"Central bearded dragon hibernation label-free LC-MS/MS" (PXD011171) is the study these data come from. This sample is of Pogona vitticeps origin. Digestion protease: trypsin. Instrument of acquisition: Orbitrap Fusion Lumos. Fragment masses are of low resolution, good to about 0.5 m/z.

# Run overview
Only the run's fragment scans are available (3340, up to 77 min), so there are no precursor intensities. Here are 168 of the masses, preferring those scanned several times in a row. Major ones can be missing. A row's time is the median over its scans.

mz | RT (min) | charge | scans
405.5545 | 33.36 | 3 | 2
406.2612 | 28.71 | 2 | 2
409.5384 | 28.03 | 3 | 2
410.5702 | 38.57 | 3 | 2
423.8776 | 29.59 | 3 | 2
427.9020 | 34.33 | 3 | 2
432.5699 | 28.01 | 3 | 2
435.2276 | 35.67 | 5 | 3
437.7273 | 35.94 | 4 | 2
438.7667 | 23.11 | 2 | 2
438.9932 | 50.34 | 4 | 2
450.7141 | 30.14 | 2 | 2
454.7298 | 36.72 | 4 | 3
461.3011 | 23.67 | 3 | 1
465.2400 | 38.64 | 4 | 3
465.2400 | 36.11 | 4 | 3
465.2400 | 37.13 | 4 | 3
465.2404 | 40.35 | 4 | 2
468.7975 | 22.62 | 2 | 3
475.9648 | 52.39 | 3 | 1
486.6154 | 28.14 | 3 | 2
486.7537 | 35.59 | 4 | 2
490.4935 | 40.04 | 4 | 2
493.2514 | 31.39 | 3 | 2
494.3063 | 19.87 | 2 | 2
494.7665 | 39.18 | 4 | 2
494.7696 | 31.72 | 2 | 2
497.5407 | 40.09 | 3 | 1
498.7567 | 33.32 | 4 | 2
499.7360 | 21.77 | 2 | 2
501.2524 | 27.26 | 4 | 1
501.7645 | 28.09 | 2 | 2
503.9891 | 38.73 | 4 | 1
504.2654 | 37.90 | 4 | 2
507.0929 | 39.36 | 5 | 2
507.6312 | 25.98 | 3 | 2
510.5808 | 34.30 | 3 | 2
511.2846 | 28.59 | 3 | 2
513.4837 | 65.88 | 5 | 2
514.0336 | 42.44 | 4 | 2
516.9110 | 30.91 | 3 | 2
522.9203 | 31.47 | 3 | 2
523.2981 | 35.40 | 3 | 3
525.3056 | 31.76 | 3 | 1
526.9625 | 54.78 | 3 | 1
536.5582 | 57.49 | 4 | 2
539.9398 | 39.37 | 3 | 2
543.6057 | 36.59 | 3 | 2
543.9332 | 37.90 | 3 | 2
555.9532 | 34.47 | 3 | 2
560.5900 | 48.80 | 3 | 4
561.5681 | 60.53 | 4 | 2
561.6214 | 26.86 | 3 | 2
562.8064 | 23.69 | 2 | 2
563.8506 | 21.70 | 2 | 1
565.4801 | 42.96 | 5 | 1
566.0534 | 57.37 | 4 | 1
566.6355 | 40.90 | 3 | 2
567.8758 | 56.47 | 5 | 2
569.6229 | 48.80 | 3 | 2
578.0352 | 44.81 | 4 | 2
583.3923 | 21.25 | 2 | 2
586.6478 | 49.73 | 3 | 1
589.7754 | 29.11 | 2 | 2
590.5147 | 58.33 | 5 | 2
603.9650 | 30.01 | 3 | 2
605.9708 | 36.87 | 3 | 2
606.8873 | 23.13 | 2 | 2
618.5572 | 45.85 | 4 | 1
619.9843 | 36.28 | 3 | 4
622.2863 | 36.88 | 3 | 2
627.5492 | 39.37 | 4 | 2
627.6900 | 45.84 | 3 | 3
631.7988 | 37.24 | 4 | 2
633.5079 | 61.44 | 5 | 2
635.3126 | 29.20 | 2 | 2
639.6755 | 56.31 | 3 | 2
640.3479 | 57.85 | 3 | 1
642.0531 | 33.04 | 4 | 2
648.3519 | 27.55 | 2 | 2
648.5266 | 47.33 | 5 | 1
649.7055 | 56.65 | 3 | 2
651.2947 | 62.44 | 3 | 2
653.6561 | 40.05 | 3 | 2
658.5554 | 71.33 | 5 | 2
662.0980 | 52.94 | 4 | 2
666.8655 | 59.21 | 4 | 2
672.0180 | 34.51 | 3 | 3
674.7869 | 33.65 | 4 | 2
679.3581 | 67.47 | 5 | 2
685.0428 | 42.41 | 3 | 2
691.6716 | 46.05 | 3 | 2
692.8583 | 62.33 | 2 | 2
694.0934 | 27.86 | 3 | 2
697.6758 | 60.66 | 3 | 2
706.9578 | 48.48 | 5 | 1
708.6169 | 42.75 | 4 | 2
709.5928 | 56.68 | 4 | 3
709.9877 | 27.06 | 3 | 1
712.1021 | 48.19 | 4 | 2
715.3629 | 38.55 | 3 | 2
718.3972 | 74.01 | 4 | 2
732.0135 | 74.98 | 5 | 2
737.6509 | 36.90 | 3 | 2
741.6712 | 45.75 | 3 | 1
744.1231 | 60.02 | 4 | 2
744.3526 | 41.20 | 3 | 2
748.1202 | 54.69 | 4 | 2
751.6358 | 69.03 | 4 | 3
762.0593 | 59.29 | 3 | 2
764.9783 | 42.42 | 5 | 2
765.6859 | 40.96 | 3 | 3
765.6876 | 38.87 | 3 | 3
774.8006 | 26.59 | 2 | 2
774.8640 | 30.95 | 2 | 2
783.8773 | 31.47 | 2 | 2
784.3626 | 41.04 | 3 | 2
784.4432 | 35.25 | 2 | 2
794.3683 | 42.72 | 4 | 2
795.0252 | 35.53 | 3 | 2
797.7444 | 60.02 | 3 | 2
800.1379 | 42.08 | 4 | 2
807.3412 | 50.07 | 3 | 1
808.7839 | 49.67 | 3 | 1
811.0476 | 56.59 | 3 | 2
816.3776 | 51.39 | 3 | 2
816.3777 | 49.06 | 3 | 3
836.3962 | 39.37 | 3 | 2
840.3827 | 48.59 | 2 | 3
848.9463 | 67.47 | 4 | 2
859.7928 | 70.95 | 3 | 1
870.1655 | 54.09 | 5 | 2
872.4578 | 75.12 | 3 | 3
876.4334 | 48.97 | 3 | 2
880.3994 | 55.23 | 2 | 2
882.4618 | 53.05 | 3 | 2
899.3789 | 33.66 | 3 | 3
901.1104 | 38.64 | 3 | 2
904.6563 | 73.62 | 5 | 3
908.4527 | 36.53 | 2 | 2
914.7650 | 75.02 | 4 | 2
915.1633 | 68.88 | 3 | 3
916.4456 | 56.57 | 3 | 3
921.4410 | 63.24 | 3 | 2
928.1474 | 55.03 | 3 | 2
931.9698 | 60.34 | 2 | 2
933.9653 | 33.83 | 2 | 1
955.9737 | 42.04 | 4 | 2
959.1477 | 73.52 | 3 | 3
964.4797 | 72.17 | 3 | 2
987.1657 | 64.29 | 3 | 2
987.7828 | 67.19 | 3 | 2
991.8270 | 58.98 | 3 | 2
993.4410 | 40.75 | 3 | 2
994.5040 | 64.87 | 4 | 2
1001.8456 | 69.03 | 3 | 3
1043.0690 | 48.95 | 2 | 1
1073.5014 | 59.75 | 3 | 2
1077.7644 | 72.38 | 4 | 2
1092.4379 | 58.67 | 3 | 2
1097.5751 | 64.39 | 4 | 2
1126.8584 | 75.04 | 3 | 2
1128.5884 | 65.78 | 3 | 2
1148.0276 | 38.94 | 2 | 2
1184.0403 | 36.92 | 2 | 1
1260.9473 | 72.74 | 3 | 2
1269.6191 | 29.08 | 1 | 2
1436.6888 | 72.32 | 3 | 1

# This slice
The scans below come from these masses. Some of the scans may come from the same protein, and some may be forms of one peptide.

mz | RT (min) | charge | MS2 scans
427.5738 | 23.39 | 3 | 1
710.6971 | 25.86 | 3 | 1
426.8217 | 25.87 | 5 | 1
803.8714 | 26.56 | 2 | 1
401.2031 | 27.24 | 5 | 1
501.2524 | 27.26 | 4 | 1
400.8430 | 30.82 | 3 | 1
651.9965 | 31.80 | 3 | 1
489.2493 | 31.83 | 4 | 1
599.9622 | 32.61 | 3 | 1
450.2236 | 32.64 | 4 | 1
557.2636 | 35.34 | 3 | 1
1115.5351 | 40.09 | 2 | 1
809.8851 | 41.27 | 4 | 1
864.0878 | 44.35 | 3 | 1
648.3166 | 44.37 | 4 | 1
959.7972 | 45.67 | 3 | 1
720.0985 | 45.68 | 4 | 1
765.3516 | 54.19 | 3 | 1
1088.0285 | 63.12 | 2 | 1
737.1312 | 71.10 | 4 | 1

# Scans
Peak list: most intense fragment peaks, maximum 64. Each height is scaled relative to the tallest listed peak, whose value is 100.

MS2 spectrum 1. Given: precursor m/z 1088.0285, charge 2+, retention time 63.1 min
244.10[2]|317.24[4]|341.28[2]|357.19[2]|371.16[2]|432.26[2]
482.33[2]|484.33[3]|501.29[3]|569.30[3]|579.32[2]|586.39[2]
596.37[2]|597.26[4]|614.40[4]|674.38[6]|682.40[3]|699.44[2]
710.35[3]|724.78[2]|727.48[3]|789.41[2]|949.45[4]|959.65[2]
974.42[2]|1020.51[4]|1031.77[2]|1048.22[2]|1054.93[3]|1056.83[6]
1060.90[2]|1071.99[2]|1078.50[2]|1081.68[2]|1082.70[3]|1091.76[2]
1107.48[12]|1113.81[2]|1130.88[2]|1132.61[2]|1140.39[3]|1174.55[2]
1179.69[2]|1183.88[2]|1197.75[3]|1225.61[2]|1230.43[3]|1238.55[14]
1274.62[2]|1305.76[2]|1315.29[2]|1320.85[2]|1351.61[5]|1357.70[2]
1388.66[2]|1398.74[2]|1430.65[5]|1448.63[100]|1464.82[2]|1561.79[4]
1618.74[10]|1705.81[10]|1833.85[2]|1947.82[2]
Ranked matches:
  ILNESGLPIMSAC[Carbamidomethyl]DLEDAAR, 0.99
Assignments: {"y3": 317.24, "y4": 432.26, "y6": 674.38, "y7": 789.41, "y8": 949.45, "y9": 1020.51, "y10": 1107.48, "y11": 1238.55, "y12": 1351.61, "y13": 1448.63, "y13(2+)": 724.78, "y14": 1561.79, "y15": 1618.74, "y16": 1705.81, "b3": 341.28, "b6": 614.40, "b7": 727.48, "y13-18": 1430.65, "b6-18": 596.37, "b6-17": 597.26, "b7-17": 710.35, "a6": 586.39, "a7": 699.44}

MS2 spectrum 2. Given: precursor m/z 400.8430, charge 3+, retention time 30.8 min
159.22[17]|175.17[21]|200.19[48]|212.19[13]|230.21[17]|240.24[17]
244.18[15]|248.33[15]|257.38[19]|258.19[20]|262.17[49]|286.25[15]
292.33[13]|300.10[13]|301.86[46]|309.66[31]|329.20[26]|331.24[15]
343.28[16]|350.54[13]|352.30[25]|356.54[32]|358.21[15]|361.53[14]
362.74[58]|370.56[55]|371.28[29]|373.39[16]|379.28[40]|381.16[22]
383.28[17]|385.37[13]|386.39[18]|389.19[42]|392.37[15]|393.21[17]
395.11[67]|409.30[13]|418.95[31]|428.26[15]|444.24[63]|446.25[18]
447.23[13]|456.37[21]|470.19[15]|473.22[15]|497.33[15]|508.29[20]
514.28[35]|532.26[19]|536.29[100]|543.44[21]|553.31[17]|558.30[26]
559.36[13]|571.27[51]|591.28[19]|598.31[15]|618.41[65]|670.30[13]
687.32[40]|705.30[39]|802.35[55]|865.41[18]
Ranked matches:
  DGRDWGDHSR, 0.99
Assignments: {"y1": 175.17, "y2": 262.17, "y3(2+)": 200.19, "y4": 514.28, "y5": 571.27, "y5(2+)": 286.25, "y6(2+)": 379.28, "y9(2+)": 543.44, "y9(3+)": 362.74, "b3": 329.20, "b4": 444.24, "b6": 687.32, "b7": 802.35, "b8(2+)": 470.19, "y2-18": 244.18, "parent-18(3+)": 395.11, "imm W": 159.22}

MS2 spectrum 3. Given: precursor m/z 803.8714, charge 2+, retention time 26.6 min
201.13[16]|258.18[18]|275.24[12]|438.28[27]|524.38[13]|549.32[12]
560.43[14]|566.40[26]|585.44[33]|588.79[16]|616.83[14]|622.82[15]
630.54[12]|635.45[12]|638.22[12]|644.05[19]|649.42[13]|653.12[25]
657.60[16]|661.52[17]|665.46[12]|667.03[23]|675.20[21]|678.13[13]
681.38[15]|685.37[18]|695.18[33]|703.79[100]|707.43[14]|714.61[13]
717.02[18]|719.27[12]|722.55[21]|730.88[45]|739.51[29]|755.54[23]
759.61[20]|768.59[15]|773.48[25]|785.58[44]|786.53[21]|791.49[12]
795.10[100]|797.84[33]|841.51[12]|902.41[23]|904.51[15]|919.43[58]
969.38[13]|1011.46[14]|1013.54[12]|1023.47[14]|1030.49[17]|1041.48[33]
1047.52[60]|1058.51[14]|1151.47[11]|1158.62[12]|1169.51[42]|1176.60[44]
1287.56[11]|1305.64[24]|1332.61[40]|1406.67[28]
Ranked matches:
  AETEEKDTHQYQK, 0.99
Assignments: {"y2": 275.24, "y3": 438.28, "y4": 566.40, "y7": 919.43, "y8": 1047.52, "y8(2+)": 524.38, "y9": 1176.60, "y9(2+)": 588.79, "y10": 1305.64, "y11": 1406.67, "y11(2+)": 703.79, "y12(2+)": 768.59, "b2": 201.13, "b8": 904.51, "b9": 1041.48, "b10": 1169.51, "b10(2+)": 585.44, "b11": 1332.61, "b11(2+)": 667.03, "b12(2+)": 730.88, "y2-17": 258.18, "y4-17": 549.32, "y5-18": 685.37, "y7-17": 902.41, "y8-17": 1030.49, "y9-18": 1158.62, "b9-18": 1023.47, "b10-18": 1151.47, "parent-18(2+)": 795.10}

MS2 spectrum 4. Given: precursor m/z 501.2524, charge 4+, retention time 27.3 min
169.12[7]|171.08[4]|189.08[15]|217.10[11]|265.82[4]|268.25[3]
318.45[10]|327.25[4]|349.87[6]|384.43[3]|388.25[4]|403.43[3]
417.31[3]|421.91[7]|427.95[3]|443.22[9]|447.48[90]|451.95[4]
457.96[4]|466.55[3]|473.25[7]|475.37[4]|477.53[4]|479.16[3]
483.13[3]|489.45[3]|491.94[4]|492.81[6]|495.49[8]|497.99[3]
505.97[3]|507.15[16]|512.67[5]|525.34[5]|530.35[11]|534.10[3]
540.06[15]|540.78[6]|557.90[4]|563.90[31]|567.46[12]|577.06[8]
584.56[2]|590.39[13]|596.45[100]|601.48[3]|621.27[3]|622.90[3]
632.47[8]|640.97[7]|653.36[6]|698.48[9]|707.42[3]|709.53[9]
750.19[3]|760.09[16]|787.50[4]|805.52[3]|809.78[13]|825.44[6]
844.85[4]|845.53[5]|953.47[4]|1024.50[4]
Ranked matches:
  SEPAVTHQKAQGDQHVNR, 0.99
Assignments: {"y3": 388.25, "y5": 653.36, "y7": 825.44, "y8": 953.47, "y9": 1024.50, "y10(2+)": 577.06, "y11(2+)": 640.97, "y12(2+)": 709.53, "y13(2+)": 760.09, "y14(2+)": 809.78, "y14(3+)": 540.06, "y15(3+)": 563.90, "y16(3+)": 596.45, "b2": 217.10, "a2": 189.08, "y13(3+) or y4-18": 507.15}

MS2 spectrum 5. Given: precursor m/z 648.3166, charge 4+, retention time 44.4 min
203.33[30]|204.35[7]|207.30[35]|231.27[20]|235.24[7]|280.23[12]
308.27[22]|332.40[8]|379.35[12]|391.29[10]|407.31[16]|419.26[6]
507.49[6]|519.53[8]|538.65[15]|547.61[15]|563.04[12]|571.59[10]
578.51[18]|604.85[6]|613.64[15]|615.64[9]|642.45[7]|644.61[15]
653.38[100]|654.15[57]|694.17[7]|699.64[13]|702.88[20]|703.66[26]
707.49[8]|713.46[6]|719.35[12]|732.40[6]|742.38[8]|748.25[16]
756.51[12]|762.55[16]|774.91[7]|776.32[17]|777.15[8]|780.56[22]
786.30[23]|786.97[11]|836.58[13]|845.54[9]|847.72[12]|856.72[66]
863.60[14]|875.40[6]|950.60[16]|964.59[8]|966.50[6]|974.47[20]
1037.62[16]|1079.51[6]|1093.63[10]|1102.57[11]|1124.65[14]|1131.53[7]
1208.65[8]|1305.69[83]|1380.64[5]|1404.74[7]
Ranked matches:
  SFNSGSRETLNGDTSSSTLAAKGFR, 0.99
Assignments: {"y3": 379.35, "y4": 507.49, "y5": 578.51, "y7": 762.55, "y8": 863.60, "y9": 950.60, "y10": 1037.62, "y10(2+)": 519.53, "y11": 1124.65, "y11(2+)": 563.04, "y12(2+)": 613.64, "y14(2+)": 699.64, "y15(2+)": 756.51, "y23(3+)": 786.30, "b2": 235.24, "b9": 966.50, "b10": 1079.51, "y8-18": 845.54, "b4-17": 419.26, "a2": 207.30, "b7-17 or y21(3+)": 719.35}

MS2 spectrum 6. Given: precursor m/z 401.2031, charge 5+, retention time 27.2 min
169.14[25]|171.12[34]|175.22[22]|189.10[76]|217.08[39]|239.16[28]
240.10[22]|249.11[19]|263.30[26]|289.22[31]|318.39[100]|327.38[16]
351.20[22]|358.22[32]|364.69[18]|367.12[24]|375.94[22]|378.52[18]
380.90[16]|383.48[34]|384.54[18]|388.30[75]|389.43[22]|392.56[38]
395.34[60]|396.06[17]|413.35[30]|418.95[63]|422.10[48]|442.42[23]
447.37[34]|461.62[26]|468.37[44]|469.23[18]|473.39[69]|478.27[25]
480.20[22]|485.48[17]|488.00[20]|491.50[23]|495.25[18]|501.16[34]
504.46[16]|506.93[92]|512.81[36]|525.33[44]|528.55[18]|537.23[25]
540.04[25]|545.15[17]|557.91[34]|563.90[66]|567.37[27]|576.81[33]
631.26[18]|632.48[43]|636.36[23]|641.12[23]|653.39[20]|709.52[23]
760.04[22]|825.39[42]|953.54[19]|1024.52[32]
The same neutral mass as scan 4, in a different charge state and at about the same time. Recurring here: scan 4's y8, y9, y10(2+), y11(2+), y12(2+), y13(2+), y14(3+) and y15(3+).
Ranked matches:
  SEPAVTHQKAQGDQHVNR, 0.99
Assignments: {"y1": 175.22, "y2": 289.22, "y3": 388.30, "y4": 525.33, "y4(2+)": 263.30, "y5": 653.39, "y5(2+)": 327.38, "y7": 825.39, "y7(2+)": 413.35, "y8": 953.54, "y9": 1024.52, "y9(2+)": 512.81, "y10(2+)": 576.81, "y11(2+)": 641.12, "y12(2+)": 709.52, "y12(3+)": 473.39, "y13(2+)": 760.04, "y13(3+)": 506.93, "y14(3+)": 540.04, "y15(3+)": 563.90, "b2": 217.08, "y5-17": 636.36, "b4-18": 367.12, "b6-18": 567.37, "a2": 189.10, "y3 M+1": 389.43}

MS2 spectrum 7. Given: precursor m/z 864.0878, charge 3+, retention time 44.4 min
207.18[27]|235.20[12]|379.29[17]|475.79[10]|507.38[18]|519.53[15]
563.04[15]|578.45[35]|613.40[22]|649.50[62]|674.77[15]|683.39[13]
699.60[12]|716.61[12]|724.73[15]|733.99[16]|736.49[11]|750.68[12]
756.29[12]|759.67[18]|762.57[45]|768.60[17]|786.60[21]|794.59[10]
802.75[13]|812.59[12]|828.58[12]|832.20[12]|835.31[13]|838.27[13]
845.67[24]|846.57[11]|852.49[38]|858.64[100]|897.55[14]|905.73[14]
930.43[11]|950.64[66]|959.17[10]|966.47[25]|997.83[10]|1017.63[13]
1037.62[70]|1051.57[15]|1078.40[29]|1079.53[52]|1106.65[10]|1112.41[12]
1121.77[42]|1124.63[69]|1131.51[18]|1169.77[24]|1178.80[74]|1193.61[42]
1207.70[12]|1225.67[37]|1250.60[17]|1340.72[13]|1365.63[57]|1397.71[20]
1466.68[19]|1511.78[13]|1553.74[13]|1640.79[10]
Same neutral mass as scan 5, in a different charge state and at about the same time. Shared peaks include that scan's y9, y10, y10(2+), y11, y11(2+), y12(2+), y14(2+) and y15(2+).
Ranked matches:
  SFNSGSRETLNGDTSSSTLAAKGFR, 0.99
Assignments: {"y3": 379.29, "y4": 507.38, "y5": 578.45, "y6": 649.50, "y7": 762.57, "y9": 950.64, "y9(2+)": 475.79, "y10": 1037.62, "y10(2+)": 519.53, "y11": 1124.63, "y11(2+)": 563.04, "y12": 1225.67, "y12(2+)": 613.40, "y13": 1340.72, "y14": 1397.71, "y14(2+)": 699.60, "y15": 1511.78, "y15(2+)": 756.29, "y21(2+)": 1078.40, "y22(2+)": 1121.77, "y23(2+)": 1178.80, "y24(3+)": 835.31, "b2": 235.20, "b7": 736.49, "b9": 966.47, "b10": 1079.53, "b11": 1193.61, "b12": 1250.60, "b13": 1365.63, "b13(2+)": 683.39, "b14": 1466.68, "b14(2+)": 733.99, "b15": 1553.74, "b16": 1640.79, "y12-18": 1207.70, "y23-18(2+)": 1169.77, "b15-18(2+)": 768.60, "a2": 207.18, "a10": 1051.57, "b22(2+) or y11-18": 1106.65}

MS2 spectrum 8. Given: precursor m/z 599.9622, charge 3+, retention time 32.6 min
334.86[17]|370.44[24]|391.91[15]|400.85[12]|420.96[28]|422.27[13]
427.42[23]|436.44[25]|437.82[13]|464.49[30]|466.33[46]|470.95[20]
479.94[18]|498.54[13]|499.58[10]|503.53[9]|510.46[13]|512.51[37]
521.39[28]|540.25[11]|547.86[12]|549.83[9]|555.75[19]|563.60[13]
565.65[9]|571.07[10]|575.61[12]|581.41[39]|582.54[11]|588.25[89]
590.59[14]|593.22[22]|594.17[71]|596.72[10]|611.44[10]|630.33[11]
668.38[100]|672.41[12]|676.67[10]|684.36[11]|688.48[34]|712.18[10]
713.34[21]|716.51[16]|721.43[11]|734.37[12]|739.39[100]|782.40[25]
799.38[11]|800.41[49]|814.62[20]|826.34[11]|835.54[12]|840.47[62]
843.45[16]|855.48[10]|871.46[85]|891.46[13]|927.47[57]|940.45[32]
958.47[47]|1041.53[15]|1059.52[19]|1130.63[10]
Ranked matches:
  GLDRPSSSASTASDYRK, 0.99
Assignments: {"y3": 466.33, "y4": 581.41, "y5": 668.38, "y5(2+)": 334.86, "y6": 739.39, "y6(2+)": 370.44, "y7": 840.47, "y8": 927.47, "y8(2+)": 464.49, "y12(2+)": 630.33, "y15(2+)": 814.62, "b7": 713.34, "b8": 800.41, "b8(2+)": 400.85, "b9": 871.46, "b9(2+)": 436.44, "b10": 958.47, "b10(2+)": 479.94, "b11": 1059.52, "b12": 1130.63, "b16(2+)": 826.34, "y6-18": 721.43, "b8-18": 782.40, "b9-18(2+)": 427.42, "b10-18": 940.45, "b10-18(2+)": 470.95, "b11-18": 1041.53, "b8-18(2+) or y11(3+)": 391.91, "y7(2+) or y12(3+)": 420.96, "b11-18(2+) or b5-18": 521.39, "parent-18(3+)": 594.17, "y4 M+1": 582.54}

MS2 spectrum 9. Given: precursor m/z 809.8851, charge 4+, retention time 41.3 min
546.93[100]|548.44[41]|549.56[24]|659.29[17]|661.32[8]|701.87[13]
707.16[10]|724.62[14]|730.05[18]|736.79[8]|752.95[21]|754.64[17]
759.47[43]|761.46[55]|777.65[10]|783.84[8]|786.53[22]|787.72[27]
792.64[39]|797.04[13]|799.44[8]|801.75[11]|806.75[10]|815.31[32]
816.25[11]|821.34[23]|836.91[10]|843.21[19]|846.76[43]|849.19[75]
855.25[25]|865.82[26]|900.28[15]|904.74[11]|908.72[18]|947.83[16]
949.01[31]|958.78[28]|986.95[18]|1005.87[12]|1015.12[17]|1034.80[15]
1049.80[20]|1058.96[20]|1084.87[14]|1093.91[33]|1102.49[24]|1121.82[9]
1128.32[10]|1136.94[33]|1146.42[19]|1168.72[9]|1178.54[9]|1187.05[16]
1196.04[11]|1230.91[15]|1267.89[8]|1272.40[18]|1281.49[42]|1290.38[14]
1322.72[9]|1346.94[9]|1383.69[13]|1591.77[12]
Ranked matches:
  SRTIESTETYSQHAHSVGGSSSTSTIPIC[Carbamidomethyl]R, 0.99
Assignments: {"y6": 759.47, "y7": 846.76, "y13": 1322.72, "b10": 1168.72, "b12": 1383.69, "b14": 1591.77, "b16(2+)": 908.72, "b18(2+)": 986.95, "b19(2+)": 1015.12, "b20(2+)": 1058.96, "b21(2+)": 1102.49, "b23(2+)": 1196.04, "b25(2+)": 1290.38, "b26(2+)": 1346.94, "b17-18(2+)": 949.01, "b23-18(2+)": 1187.05}

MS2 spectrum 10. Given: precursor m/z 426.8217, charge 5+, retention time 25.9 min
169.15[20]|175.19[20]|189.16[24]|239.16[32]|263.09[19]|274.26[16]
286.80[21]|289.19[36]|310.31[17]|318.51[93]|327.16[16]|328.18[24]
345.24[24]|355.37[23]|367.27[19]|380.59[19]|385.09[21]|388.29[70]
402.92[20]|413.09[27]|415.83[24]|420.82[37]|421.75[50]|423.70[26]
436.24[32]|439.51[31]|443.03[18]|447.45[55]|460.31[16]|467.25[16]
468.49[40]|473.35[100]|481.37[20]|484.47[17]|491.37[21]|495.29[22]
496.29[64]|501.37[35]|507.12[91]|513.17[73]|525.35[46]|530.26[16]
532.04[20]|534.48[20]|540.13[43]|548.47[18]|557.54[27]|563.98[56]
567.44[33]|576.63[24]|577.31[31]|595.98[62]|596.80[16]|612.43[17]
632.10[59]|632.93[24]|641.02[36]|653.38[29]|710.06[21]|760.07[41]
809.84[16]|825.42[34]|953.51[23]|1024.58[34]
Compared with scan 4, the neutral mass is about 128.09 Da heavier. The peaks in common include scan 4's y7, y8, y9, y11(2+), y13(2+), y14(3+), y15(3+) and y16(3+). Moved by the same mass: that scan's b2 to 345.24 (b3 here).
Ranked matches:
  KSEPAVTHQKAQGDQHVNR, 0.99
Assignments: {"y1": 175.19, "y2": 289.19, "y3": 388.29, "y4": 525.35, "y5": 653.38, "y7": 825.42, "y8": 953.51, "y9": 1024.58, "y11(2+)": 641.02, "y12(3+)": 473.35, "y13(2+)": 760.07, "y13(3+)": 507.12, "y14(3+)": 540.13, "y15(3+)": 563.98, "y16(3+)": 595.98, "b3": 345.24, "b6": 612.43, "b12(3+)": 436.24, "b3-17": 328.18, "b5-18": 495.29, "b5-17": 496.29, "y10(3+) or y6(2+)": 385.09, "y9(2+) or b5": 513.17}

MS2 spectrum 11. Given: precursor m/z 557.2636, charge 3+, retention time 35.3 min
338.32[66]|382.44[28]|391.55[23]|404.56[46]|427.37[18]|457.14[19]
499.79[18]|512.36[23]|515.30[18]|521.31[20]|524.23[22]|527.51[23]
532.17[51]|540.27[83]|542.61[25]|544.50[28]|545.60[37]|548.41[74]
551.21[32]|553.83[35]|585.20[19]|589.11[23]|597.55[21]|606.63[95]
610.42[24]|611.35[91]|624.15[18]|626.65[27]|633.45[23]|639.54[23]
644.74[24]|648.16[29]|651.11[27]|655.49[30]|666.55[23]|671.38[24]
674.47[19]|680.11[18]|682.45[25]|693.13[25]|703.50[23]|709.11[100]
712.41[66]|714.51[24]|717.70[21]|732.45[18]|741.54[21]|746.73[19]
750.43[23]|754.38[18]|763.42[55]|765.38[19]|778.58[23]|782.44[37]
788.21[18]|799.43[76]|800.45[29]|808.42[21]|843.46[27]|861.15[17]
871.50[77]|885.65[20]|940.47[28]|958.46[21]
Against scan 8, the neutral mass is about 128.10 Da lighter. The peaks in common include scan 8's b9 and b10. Shifted by that mass: that scan's y3 to 338.32 (y2 here), y5 to 540.27 (y4 here), y6 to 611.35 (y5 here), y7 to 712.41 (y6 here), y8 to 799.43 (y7 here).
Ranked matches:
  GLDRPSSSASTASDYR, 0.99
Assignments: {"y2": 338.32, "y4": 540.27, "y5": 611.35, "y6": 712.41, "y7": 799.43, "y13(2+)": 693.13, "y14(2+)": 750.43, "b9": 871.50, "b10": 958.46, "b5-18 or b11-18(2+)": 521.31, "y7-17 or b8-18": 782.44, "b10-18 or y9-17": 940.47}

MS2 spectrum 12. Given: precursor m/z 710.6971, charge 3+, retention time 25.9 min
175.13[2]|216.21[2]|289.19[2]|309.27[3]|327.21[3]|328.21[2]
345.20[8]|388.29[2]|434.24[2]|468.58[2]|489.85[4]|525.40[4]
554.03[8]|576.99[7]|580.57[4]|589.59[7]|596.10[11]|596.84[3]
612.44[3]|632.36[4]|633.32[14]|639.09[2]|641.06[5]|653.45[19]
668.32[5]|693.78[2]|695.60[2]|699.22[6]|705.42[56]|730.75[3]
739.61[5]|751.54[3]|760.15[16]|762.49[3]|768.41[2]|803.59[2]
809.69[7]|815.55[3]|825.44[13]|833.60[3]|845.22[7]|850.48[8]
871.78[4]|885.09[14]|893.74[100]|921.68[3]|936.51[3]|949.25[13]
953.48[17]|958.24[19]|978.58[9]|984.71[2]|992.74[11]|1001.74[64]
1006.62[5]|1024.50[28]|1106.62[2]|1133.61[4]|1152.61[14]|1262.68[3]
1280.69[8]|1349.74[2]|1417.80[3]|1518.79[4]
The same neutral mass as scan 10, in a different charge state and at about the same time. The peaks in common include that scan's y3, y4, y7, y8, y9, y11(2+), y13(2+) and y16(3+).
Ranked matches:
  KSEPAVTHQKAQGDQHVNR, 0.99
Assignments: {"y1": 175.13, "y2": 289.19, "y3": 388.29, "y4": 525.40, "y6": 768.41, "y7": 825.44, "y8": 953.48, "y9": 1024.50, "y10": 1152.61, "y10(2+)": 576.99, "y11": 1280.69, "y11(2+)": 641.06, "y12": 1417.80, "y13": 1518.79, "y13(2+)": 760.15, "y14(2+)": 809.69, "y15(2+)": 845.22, "y16(2+)": 893.74, "y16(3+)": 596.10, "y17(2+)": 958.24, "y18(2+)": 1001.74, "b2": 216.21, "b3": 345.20, "b6": 612.44, "b8": 850.48, "b9": 978.58, "b9(2+)": 489.85, "b10": 1106.62, "b10(2+)": 554.03, "b11(2+)": 589.59, "b14(2+)": 739.61, "b15(2+)": 803.59, "b17(2+)": 921.68, "y8-17": 936.51, "y11-18": 1262.68, "y17-18(2+)": 949.25, "y18-18(2+)": 992.74, "y17-18(3+) or y17-17(3+)": 633.32, "y5 or b12(2+)": 653.45}

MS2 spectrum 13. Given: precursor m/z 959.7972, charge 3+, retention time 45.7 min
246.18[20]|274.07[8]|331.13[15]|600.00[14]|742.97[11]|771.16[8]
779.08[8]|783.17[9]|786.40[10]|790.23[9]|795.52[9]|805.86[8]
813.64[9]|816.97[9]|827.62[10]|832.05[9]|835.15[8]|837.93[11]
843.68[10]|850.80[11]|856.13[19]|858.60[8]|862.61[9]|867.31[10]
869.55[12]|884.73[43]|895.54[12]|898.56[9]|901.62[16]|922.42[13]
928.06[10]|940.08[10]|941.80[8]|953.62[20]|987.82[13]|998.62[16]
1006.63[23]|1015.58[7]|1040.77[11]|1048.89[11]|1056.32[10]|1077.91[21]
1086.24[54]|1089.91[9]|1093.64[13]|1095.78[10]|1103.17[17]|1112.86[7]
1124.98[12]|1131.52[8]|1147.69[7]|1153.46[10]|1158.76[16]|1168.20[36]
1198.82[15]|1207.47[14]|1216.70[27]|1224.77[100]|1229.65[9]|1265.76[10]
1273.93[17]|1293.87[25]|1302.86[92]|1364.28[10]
Ranked matches:
  C[Carbamidomethyl]IGVNYC[Carbamidomethyl]NEGPEGNDIRKTNVAQIR, 0.90
Assignments: {"y10": 1198.82, "y10(2+)": 600.00, "y13(2+)": 742.97, "y15(2+)": 856.13, "y16(2+)": 884.73, "y19(2+)": 1086.24, "y20(3+)": 779.08, "y21(2+)": 1224.77, "y21(3+)": 816.97, "y23(2+)": 1302.86, "b2": 274.07, "b3": 331.13, "b7": 867.31, "b14(2+)": 783.17, "b19(2+)": 1089.91, "a2": 246.18}

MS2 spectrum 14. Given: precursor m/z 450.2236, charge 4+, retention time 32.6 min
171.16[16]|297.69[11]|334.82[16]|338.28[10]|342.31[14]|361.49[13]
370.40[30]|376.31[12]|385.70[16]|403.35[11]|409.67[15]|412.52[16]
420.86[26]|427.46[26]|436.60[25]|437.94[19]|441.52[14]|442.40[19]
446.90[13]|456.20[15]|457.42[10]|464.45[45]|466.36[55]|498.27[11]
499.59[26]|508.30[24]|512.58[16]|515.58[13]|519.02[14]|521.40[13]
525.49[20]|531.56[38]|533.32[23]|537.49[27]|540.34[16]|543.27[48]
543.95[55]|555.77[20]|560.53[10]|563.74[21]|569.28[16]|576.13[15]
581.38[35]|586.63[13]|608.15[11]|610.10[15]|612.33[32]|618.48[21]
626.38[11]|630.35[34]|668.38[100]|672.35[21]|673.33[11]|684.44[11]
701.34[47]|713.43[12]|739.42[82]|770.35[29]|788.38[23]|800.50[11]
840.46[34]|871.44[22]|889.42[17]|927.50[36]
Same neutral mass as scan 8, at another charge and at about the same time. Shared peaks include that scan's y5, y5(2+), y6, y6(2+), y7, y8, y8(2+) and y12(2+).
Ranked matches:
  GLDRPSSSASTASDYRK, 0.99
Assignments: {"y3": 466.36, "y4": 581.38, "y5": 668.38, "y5(2+)": 334.82, "y6": 739.42, "y6(2+)": 370.40, "y7": 840.46, "y8": 927.50, "y8(2+)": 464.45, "y10(2+)": 543.27, "y12(2+)": 630.35, "b2": 171.16, "b6": 626.38, "b7": 713.43, "b8": 800.50, "b9": 871.44, "y7(2+) or y12(3+)": 420.86, "b11-18(2+) or b5-18": 521.40}

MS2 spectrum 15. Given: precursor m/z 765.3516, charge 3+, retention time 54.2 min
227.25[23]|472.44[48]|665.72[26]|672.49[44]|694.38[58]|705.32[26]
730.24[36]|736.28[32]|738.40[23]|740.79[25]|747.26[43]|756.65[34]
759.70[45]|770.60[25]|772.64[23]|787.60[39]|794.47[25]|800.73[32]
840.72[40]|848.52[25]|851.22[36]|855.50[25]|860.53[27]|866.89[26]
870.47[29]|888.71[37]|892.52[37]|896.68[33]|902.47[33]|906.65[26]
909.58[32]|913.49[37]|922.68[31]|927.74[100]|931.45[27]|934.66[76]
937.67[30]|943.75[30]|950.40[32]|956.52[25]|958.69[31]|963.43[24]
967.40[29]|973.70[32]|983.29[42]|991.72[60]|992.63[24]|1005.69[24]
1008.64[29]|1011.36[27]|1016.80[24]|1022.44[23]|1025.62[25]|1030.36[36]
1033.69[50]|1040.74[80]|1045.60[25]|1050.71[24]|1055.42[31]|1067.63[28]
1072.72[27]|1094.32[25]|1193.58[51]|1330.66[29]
Ranked matches:
  VDPESSGEYHC[Carbamidomethyl]VFDTVPISR, 0.99
Assignments: {"y4": 472.44, "y7": 787.60, "y8": 934.66, "y9": 1033.69, "y11": 1330.66, "y12(2+)": 747.26, "y14(2+)": 840.72, "y16(2+)": 927.74, "y18(2+)": 1040.74, "y18(3+)": 694.38, "y7-17": 770.60, "y6 or b7": 672.49, "parent-18(3+)": 759.70}

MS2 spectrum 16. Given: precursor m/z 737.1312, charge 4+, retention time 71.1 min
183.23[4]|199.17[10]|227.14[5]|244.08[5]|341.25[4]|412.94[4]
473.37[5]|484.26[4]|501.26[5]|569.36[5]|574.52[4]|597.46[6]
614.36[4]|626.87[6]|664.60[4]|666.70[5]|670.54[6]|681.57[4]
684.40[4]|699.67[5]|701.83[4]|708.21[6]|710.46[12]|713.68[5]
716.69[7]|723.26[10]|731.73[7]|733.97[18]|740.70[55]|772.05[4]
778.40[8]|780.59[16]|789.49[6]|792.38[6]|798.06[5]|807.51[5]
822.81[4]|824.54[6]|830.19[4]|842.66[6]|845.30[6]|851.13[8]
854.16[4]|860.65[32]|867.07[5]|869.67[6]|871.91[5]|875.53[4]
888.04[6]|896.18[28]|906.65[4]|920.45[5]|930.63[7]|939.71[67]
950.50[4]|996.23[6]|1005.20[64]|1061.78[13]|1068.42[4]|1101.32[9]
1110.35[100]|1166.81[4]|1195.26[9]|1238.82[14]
Relative to scan 1, this peptide measures about 770.45 Da heavier. Shared peaks include that scan's b3 and b6. Moved by the same mass, divided by the ion's charge: scan 1's y13(2+) to 1110.35 (y21(2+) here).
Ranked matches:
  ILNESGLPIMSAC[Carbamidomethyl]DLEDAARKAVASVSK, 0.99
Assignments: {"y8": 789.49, "y14(2+)": 723.26, "y15(2+)": 780.59, "y16(2+)": 860.65, "y17(2+)": 896.18, "y18(2+)": 939.71, "y19(2+)": 1005.20, "y20(2+)": 1061.78, "y21(2+)": 1110.35, "y21(3+)": 740.70, "y22(2+)": 1166.81, "y22(3+)": 778.40, "y23(2+)": 1195.26, "y24(2+)": 1238.82, "b2": 227.14, "b3": 341.25, "b6": 614.36, "b8": 824.54, "y21-18(2+)": 1101.32, "b7-17": 710.46, "b8-17": 807.51, "a2": 199.17}

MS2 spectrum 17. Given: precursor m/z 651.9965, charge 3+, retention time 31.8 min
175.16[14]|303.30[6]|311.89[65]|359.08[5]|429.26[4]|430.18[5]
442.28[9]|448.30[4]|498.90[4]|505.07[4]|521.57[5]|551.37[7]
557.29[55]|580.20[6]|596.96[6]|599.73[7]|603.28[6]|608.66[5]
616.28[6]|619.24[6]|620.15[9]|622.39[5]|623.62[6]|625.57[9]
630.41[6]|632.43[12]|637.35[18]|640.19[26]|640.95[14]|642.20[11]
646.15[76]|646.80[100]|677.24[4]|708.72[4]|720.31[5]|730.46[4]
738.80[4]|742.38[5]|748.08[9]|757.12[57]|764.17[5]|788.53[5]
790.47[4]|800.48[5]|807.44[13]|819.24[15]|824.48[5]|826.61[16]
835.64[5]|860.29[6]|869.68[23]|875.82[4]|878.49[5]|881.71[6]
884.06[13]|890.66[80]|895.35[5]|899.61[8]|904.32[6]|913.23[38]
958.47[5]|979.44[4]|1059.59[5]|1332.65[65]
Against scan 14, the neutral mass is about 156.10 Da heavier. The peaks in common include that scan's b8. Shifted by that mass, divided by the ion's charge: that scan's y3 to 622.39 (y4 here), y5 to 824.48 (y6 here), y6 to 895.35 (y7 here), y6(2+) to 448.30 (y7(2+) here), y12(2+) to 708.72 (y13(2+) here).
Ranked matches:
  GLDRPSSSASTASDYRKR, 0.99
Assignments: {"y1": 175.16, "y2": 303.30, "y4": 622.39, "y4(2+)": 311.89, "y6": 824.48, "y7": 895.35, "y7(2+)": 448.30, "y13(2+)": 708.72, "y14(2+)": 757.12, "b4": 442.28, "b8": 800.48, "b10": 958.47, "b11": 1059.59, "b14": 1332.65, "b16(2+)": 826.61, "b17(2+)": 890.66, "y6-17": 807.44, "y7-17": 878.49, "y8-17": 979.44, "y14-18(2+) or b15(2+)": 748.08, "parent-18(3+)": 646.15}

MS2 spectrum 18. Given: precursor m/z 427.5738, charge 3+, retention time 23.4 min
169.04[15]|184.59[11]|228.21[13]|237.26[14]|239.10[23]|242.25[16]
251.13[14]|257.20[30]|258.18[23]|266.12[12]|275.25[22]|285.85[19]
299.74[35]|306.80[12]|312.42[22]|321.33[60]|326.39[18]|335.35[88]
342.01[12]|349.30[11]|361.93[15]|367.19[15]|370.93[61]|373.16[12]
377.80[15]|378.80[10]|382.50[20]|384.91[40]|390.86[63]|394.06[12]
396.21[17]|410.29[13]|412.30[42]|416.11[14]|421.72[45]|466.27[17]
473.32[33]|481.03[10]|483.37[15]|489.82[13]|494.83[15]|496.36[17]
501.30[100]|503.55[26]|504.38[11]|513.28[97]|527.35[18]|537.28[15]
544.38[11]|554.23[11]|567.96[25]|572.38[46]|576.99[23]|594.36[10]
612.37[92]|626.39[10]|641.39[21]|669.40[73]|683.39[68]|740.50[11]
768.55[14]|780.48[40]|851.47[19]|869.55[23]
Ranked matches:
  RKSEPAVTHQK, 0.99
Assignments: {"y2": 275.25, "y3": 412.30, "y4": 513.28, "y5": 612.37, "y5(2+)": 306.80, "y6": 683.39, "y7": 780.48, "y7(2+)": 390.86, "b4": 501.30, "b5(2+)": 299.74, "b6": 669.40, "b6(2+)": 335.35, "b7": 768.55, "b7(2+)": 384.91, "b8": 869.55, "b10(2+)": 567.96, "b6-18(2+)": 326.39, "b8-18": 851.47, "b9-18(2+)": 494.83, "parent-18(3+)": 421.72}

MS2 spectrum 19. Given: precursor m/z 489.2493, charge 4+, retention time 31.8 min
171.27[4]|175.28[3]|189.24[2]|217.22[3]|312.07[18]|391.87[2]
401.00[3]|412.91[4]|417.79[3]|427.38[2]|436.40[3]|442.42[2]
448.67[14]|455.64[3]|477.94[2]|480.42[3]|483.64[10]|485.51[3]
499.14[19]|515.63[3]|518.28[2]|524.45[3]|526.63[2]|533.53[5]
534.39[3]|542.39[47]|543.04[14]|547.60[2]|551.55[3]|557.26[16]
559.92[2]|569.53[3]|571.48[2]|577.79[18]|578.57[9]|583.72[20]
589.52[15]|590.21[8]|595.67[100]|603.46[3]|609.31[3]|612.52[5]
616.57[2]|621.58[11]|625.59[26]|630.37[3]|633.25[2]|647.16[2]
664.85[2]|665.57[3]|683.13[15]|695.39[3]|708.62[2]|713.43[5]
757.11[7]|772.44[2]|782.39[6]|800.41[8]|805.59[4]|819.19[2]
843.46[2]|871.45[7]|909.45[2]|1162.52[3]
Same neutral mass as scan 17, in a different charge state and at about the same time. Recurring here: that scan's b8, y1, y4(2+), y7(2+), y13(2+) and y14(2+).
Ranked matches:
  GLDRPSSSASTASDYRKR, 0.99
Assignments: {"y1": 175.28, "y4(2+)": 312.07, "y6(2+)": 412.91, "y7(2+)": 448.67, "y9(2+)": 542.39, "y10(2+)": 577.79, "y11(2+)": 621.58, "y12(2+)": 664.85, "y13(2+)": 708.62, "y14(2+)": 757.11, "y16(3+)": 595.67, "b2": 171.27, "b7": 713.43, "b8": 800.41, "b9": 871.45, "b9(2+)": 436.40, "y16-18(3+)": 589.52, "b7-18": 695.39, "b8-18": 782.39, "y8(2+) or y14-18(3+)": 499.14}

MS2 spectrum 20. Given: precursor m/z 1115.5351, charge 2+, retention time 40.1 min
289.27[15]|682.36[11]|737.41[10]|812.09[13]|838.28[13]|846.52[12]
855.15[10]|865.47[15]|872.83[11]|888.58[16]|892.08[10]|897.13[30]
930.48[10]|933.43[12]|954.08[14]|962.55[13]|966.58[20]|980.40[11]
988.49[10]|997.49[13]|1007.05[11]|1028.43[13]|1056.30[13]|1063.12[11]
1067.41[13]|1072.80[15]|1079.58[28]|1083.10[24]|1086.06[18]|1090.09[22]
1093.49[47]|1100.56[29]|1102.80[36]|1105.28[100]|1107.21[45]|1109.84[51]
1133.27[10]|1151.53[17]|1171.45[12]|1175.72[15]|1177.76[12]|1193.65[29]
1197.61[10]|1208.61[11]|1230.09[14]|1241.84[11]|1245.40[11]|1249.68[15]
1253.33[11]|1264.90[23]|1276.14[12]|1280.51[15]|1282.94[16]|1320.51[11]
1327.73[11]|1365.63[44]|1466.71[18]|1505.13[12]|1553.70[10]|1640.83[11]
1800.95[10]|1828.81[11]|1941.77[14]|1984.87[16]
Compared with scan 7, this peptide measures about 360.19 Da lighter. Recurring here: that scan's b9, b10, b11, b14, b15 and b16. Moved by the same mass: scan 7's y6 to 289.27 (y3 here), y15 to 1151.53 (y12 here).
Ranked matches:
  SFNSGSRETLNGDTSSSTLAAK, 0.99
Assignments: {"y3": 289.27, "y12": 1151.53, "b9": 966.58, "b10": 1079.58, "b11": 1193.65, "b14": 1466.71, "b15": 1553.70, "b16": 1640.83, "b18": 1828.81, "b20(2+)": 1007.05, "y10-18": 962.55, "b8 or y9": 865.47, "b13 or y14": 1365.63}

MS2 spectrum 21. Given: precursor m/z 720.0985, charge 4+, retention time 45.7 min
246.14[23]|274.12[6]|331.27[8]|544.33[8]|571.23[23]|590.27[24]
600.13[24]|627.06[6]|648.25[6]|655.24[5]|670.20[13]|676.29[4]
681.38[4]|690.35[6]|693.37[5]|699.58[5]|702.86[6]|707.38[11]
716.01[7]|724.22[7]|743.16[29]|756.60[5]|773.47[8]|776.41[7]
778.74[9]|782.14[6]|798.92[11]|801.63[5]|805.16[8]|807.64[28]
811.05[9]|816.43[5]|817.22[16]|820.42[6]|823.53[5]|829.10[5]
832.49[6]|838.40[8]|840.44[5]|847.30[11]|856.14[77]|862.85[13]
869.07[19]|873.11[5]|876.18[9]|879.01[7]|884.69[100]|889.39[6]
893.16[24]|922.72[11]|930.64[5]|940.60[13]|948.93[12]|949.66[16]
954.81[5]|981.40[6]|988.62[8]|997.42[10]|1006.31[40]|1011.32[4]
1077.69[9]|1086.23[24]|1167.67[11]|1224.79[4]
Same neutral mass as scan 13, at another charge and at about the same time. Recurring here: that scan's b3, y10(2+), y13(2+), y15(2+), y16(2+), y19(2+), y20(3+) and y21(2+).
Ranked matches:
  C[Carbamidomethyl]IGVNYC[Carbamidomethyl]NEGPEGNDIRKTNVAQIR, 0.99
Assignments: {"y7": 801.63, "y10(2+)": 600.13, "y13(2+)": 743.16, "y14(2+)": 807.64, "y15(2+)": 856.14, "y15(3+)": 571.23, "y16(2+)": 884.69, "y16(3+)": 590.27, "y17(2+)": 948.93, "y18(2+)": 1006.31, "y19(2+)": 1086.23, "y20(2+)": 1167.67, "y20(3+)": 778.74, "y21(2+)": 1224.79, "y23(3+)": 869.07, "b2": 274.12, "b3": 331.27, "b5": 544.33, "b6": 707.38, "b8": 981.40, "b15(2+)": 840.44, "b6-17": 690.35, "a2": 246.14}

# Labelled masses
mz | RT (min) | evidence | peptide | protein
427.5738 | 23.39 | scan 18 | RKSEPAVTHQK | SORBS2
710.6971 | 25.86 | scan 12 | KSEPAVTHQKAQGDQHVNR | SORBS2
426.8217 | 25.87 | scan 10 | KSEPAVTHQKAQGDQHVNR | SORBS2
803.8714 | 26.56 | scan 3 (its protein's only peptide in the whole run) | AETEEKDTHQYQK | HEMGN (rests on one peptide)
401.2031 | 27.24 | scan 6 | SEPAVTHQKAQGDQHVNR | SORBS2
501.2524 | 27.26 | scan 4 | SEPAVTHQKAQGDQHVNR | SORBS2
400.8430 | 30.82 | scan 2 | DGRDWGDHSR | Scaffold attachment factor B1-like isoform X1 (A0A6J0TMR0)
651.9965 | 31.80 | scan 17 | GLDRPSSSASTASDYRKR | SORBS2
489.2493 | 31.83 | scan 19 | GLDRPSSSASTASDYRKR | SORBS2
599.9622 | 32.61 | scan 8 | GLDRPSSSASTASDYRK | SORBS2
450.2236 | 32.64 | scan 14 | GLDRPSSSASTASDYRK | SORBS2
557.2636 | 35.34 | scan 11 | GLDRPSSSASTASDYR | SORBS2
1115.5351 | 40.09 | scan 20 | SFNSGSRETLNGDTSSSTLAAK | SORBS2
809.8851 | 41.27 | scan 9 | SRTIESTETYSQHAHSVGGSSSTSTIPIC[Carbamidomethyl]R | SORBS2
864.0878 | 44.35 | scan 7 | SFNSGSRETLNGDTSSSTLAAKGFR | SORBS2
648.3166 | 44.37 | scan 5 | SFNSGSRETLNGDTSSSTLAAKGFR | SORBS2
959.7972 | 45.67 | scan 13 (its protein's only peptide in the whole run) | C[Carbamidomethyl]IGVNYC[Carbamidomethyl]NEGPEGNDIRKTNVAQIR | AMPD3 (rests on one peptide)
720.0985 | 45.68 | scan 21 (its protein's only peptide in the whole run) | C[Carbamidomethyl]IGVNYC[Carbamidomethyl]NEGPEGNDIRKTNVAQIR | AMPD3 (rests on one peptide)
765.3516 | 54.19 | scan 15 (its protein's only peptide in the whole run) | VDPESSGEYHC[Carbamidomethyl]VFDTVPISR | BSG (rests on one peptide)
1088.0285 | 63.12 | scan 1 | ILNESGLPIMSAC[Carbamidomethyl]DLEDAAR | SUCLG2
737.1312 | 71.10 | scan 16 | ILNESGLPIMSAC[Carbamidomethyl]DLEDAARKAVASVSK | SUCLG2

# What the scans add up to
- Scans 1 and 16: 2 peptides of Succinate--CoA ligase [GDP-forming] subunit beta, mitochondrial (SUCLG2, A0A6J0UGX2). These scans cover residues 406-433 of its 434 residues.
- Scans 4, 5, 6, 7, 8, 9, 10, 11, 12, 14, 17, 18, 19 and 20: 9 peptides of Sorbin and SH3 domain-containing protein 2 isoform X3 (SORBS2, A0ABM5GIN2). These scans cover residues 47-71, 130-159 and 338-375 of its 1501 residues.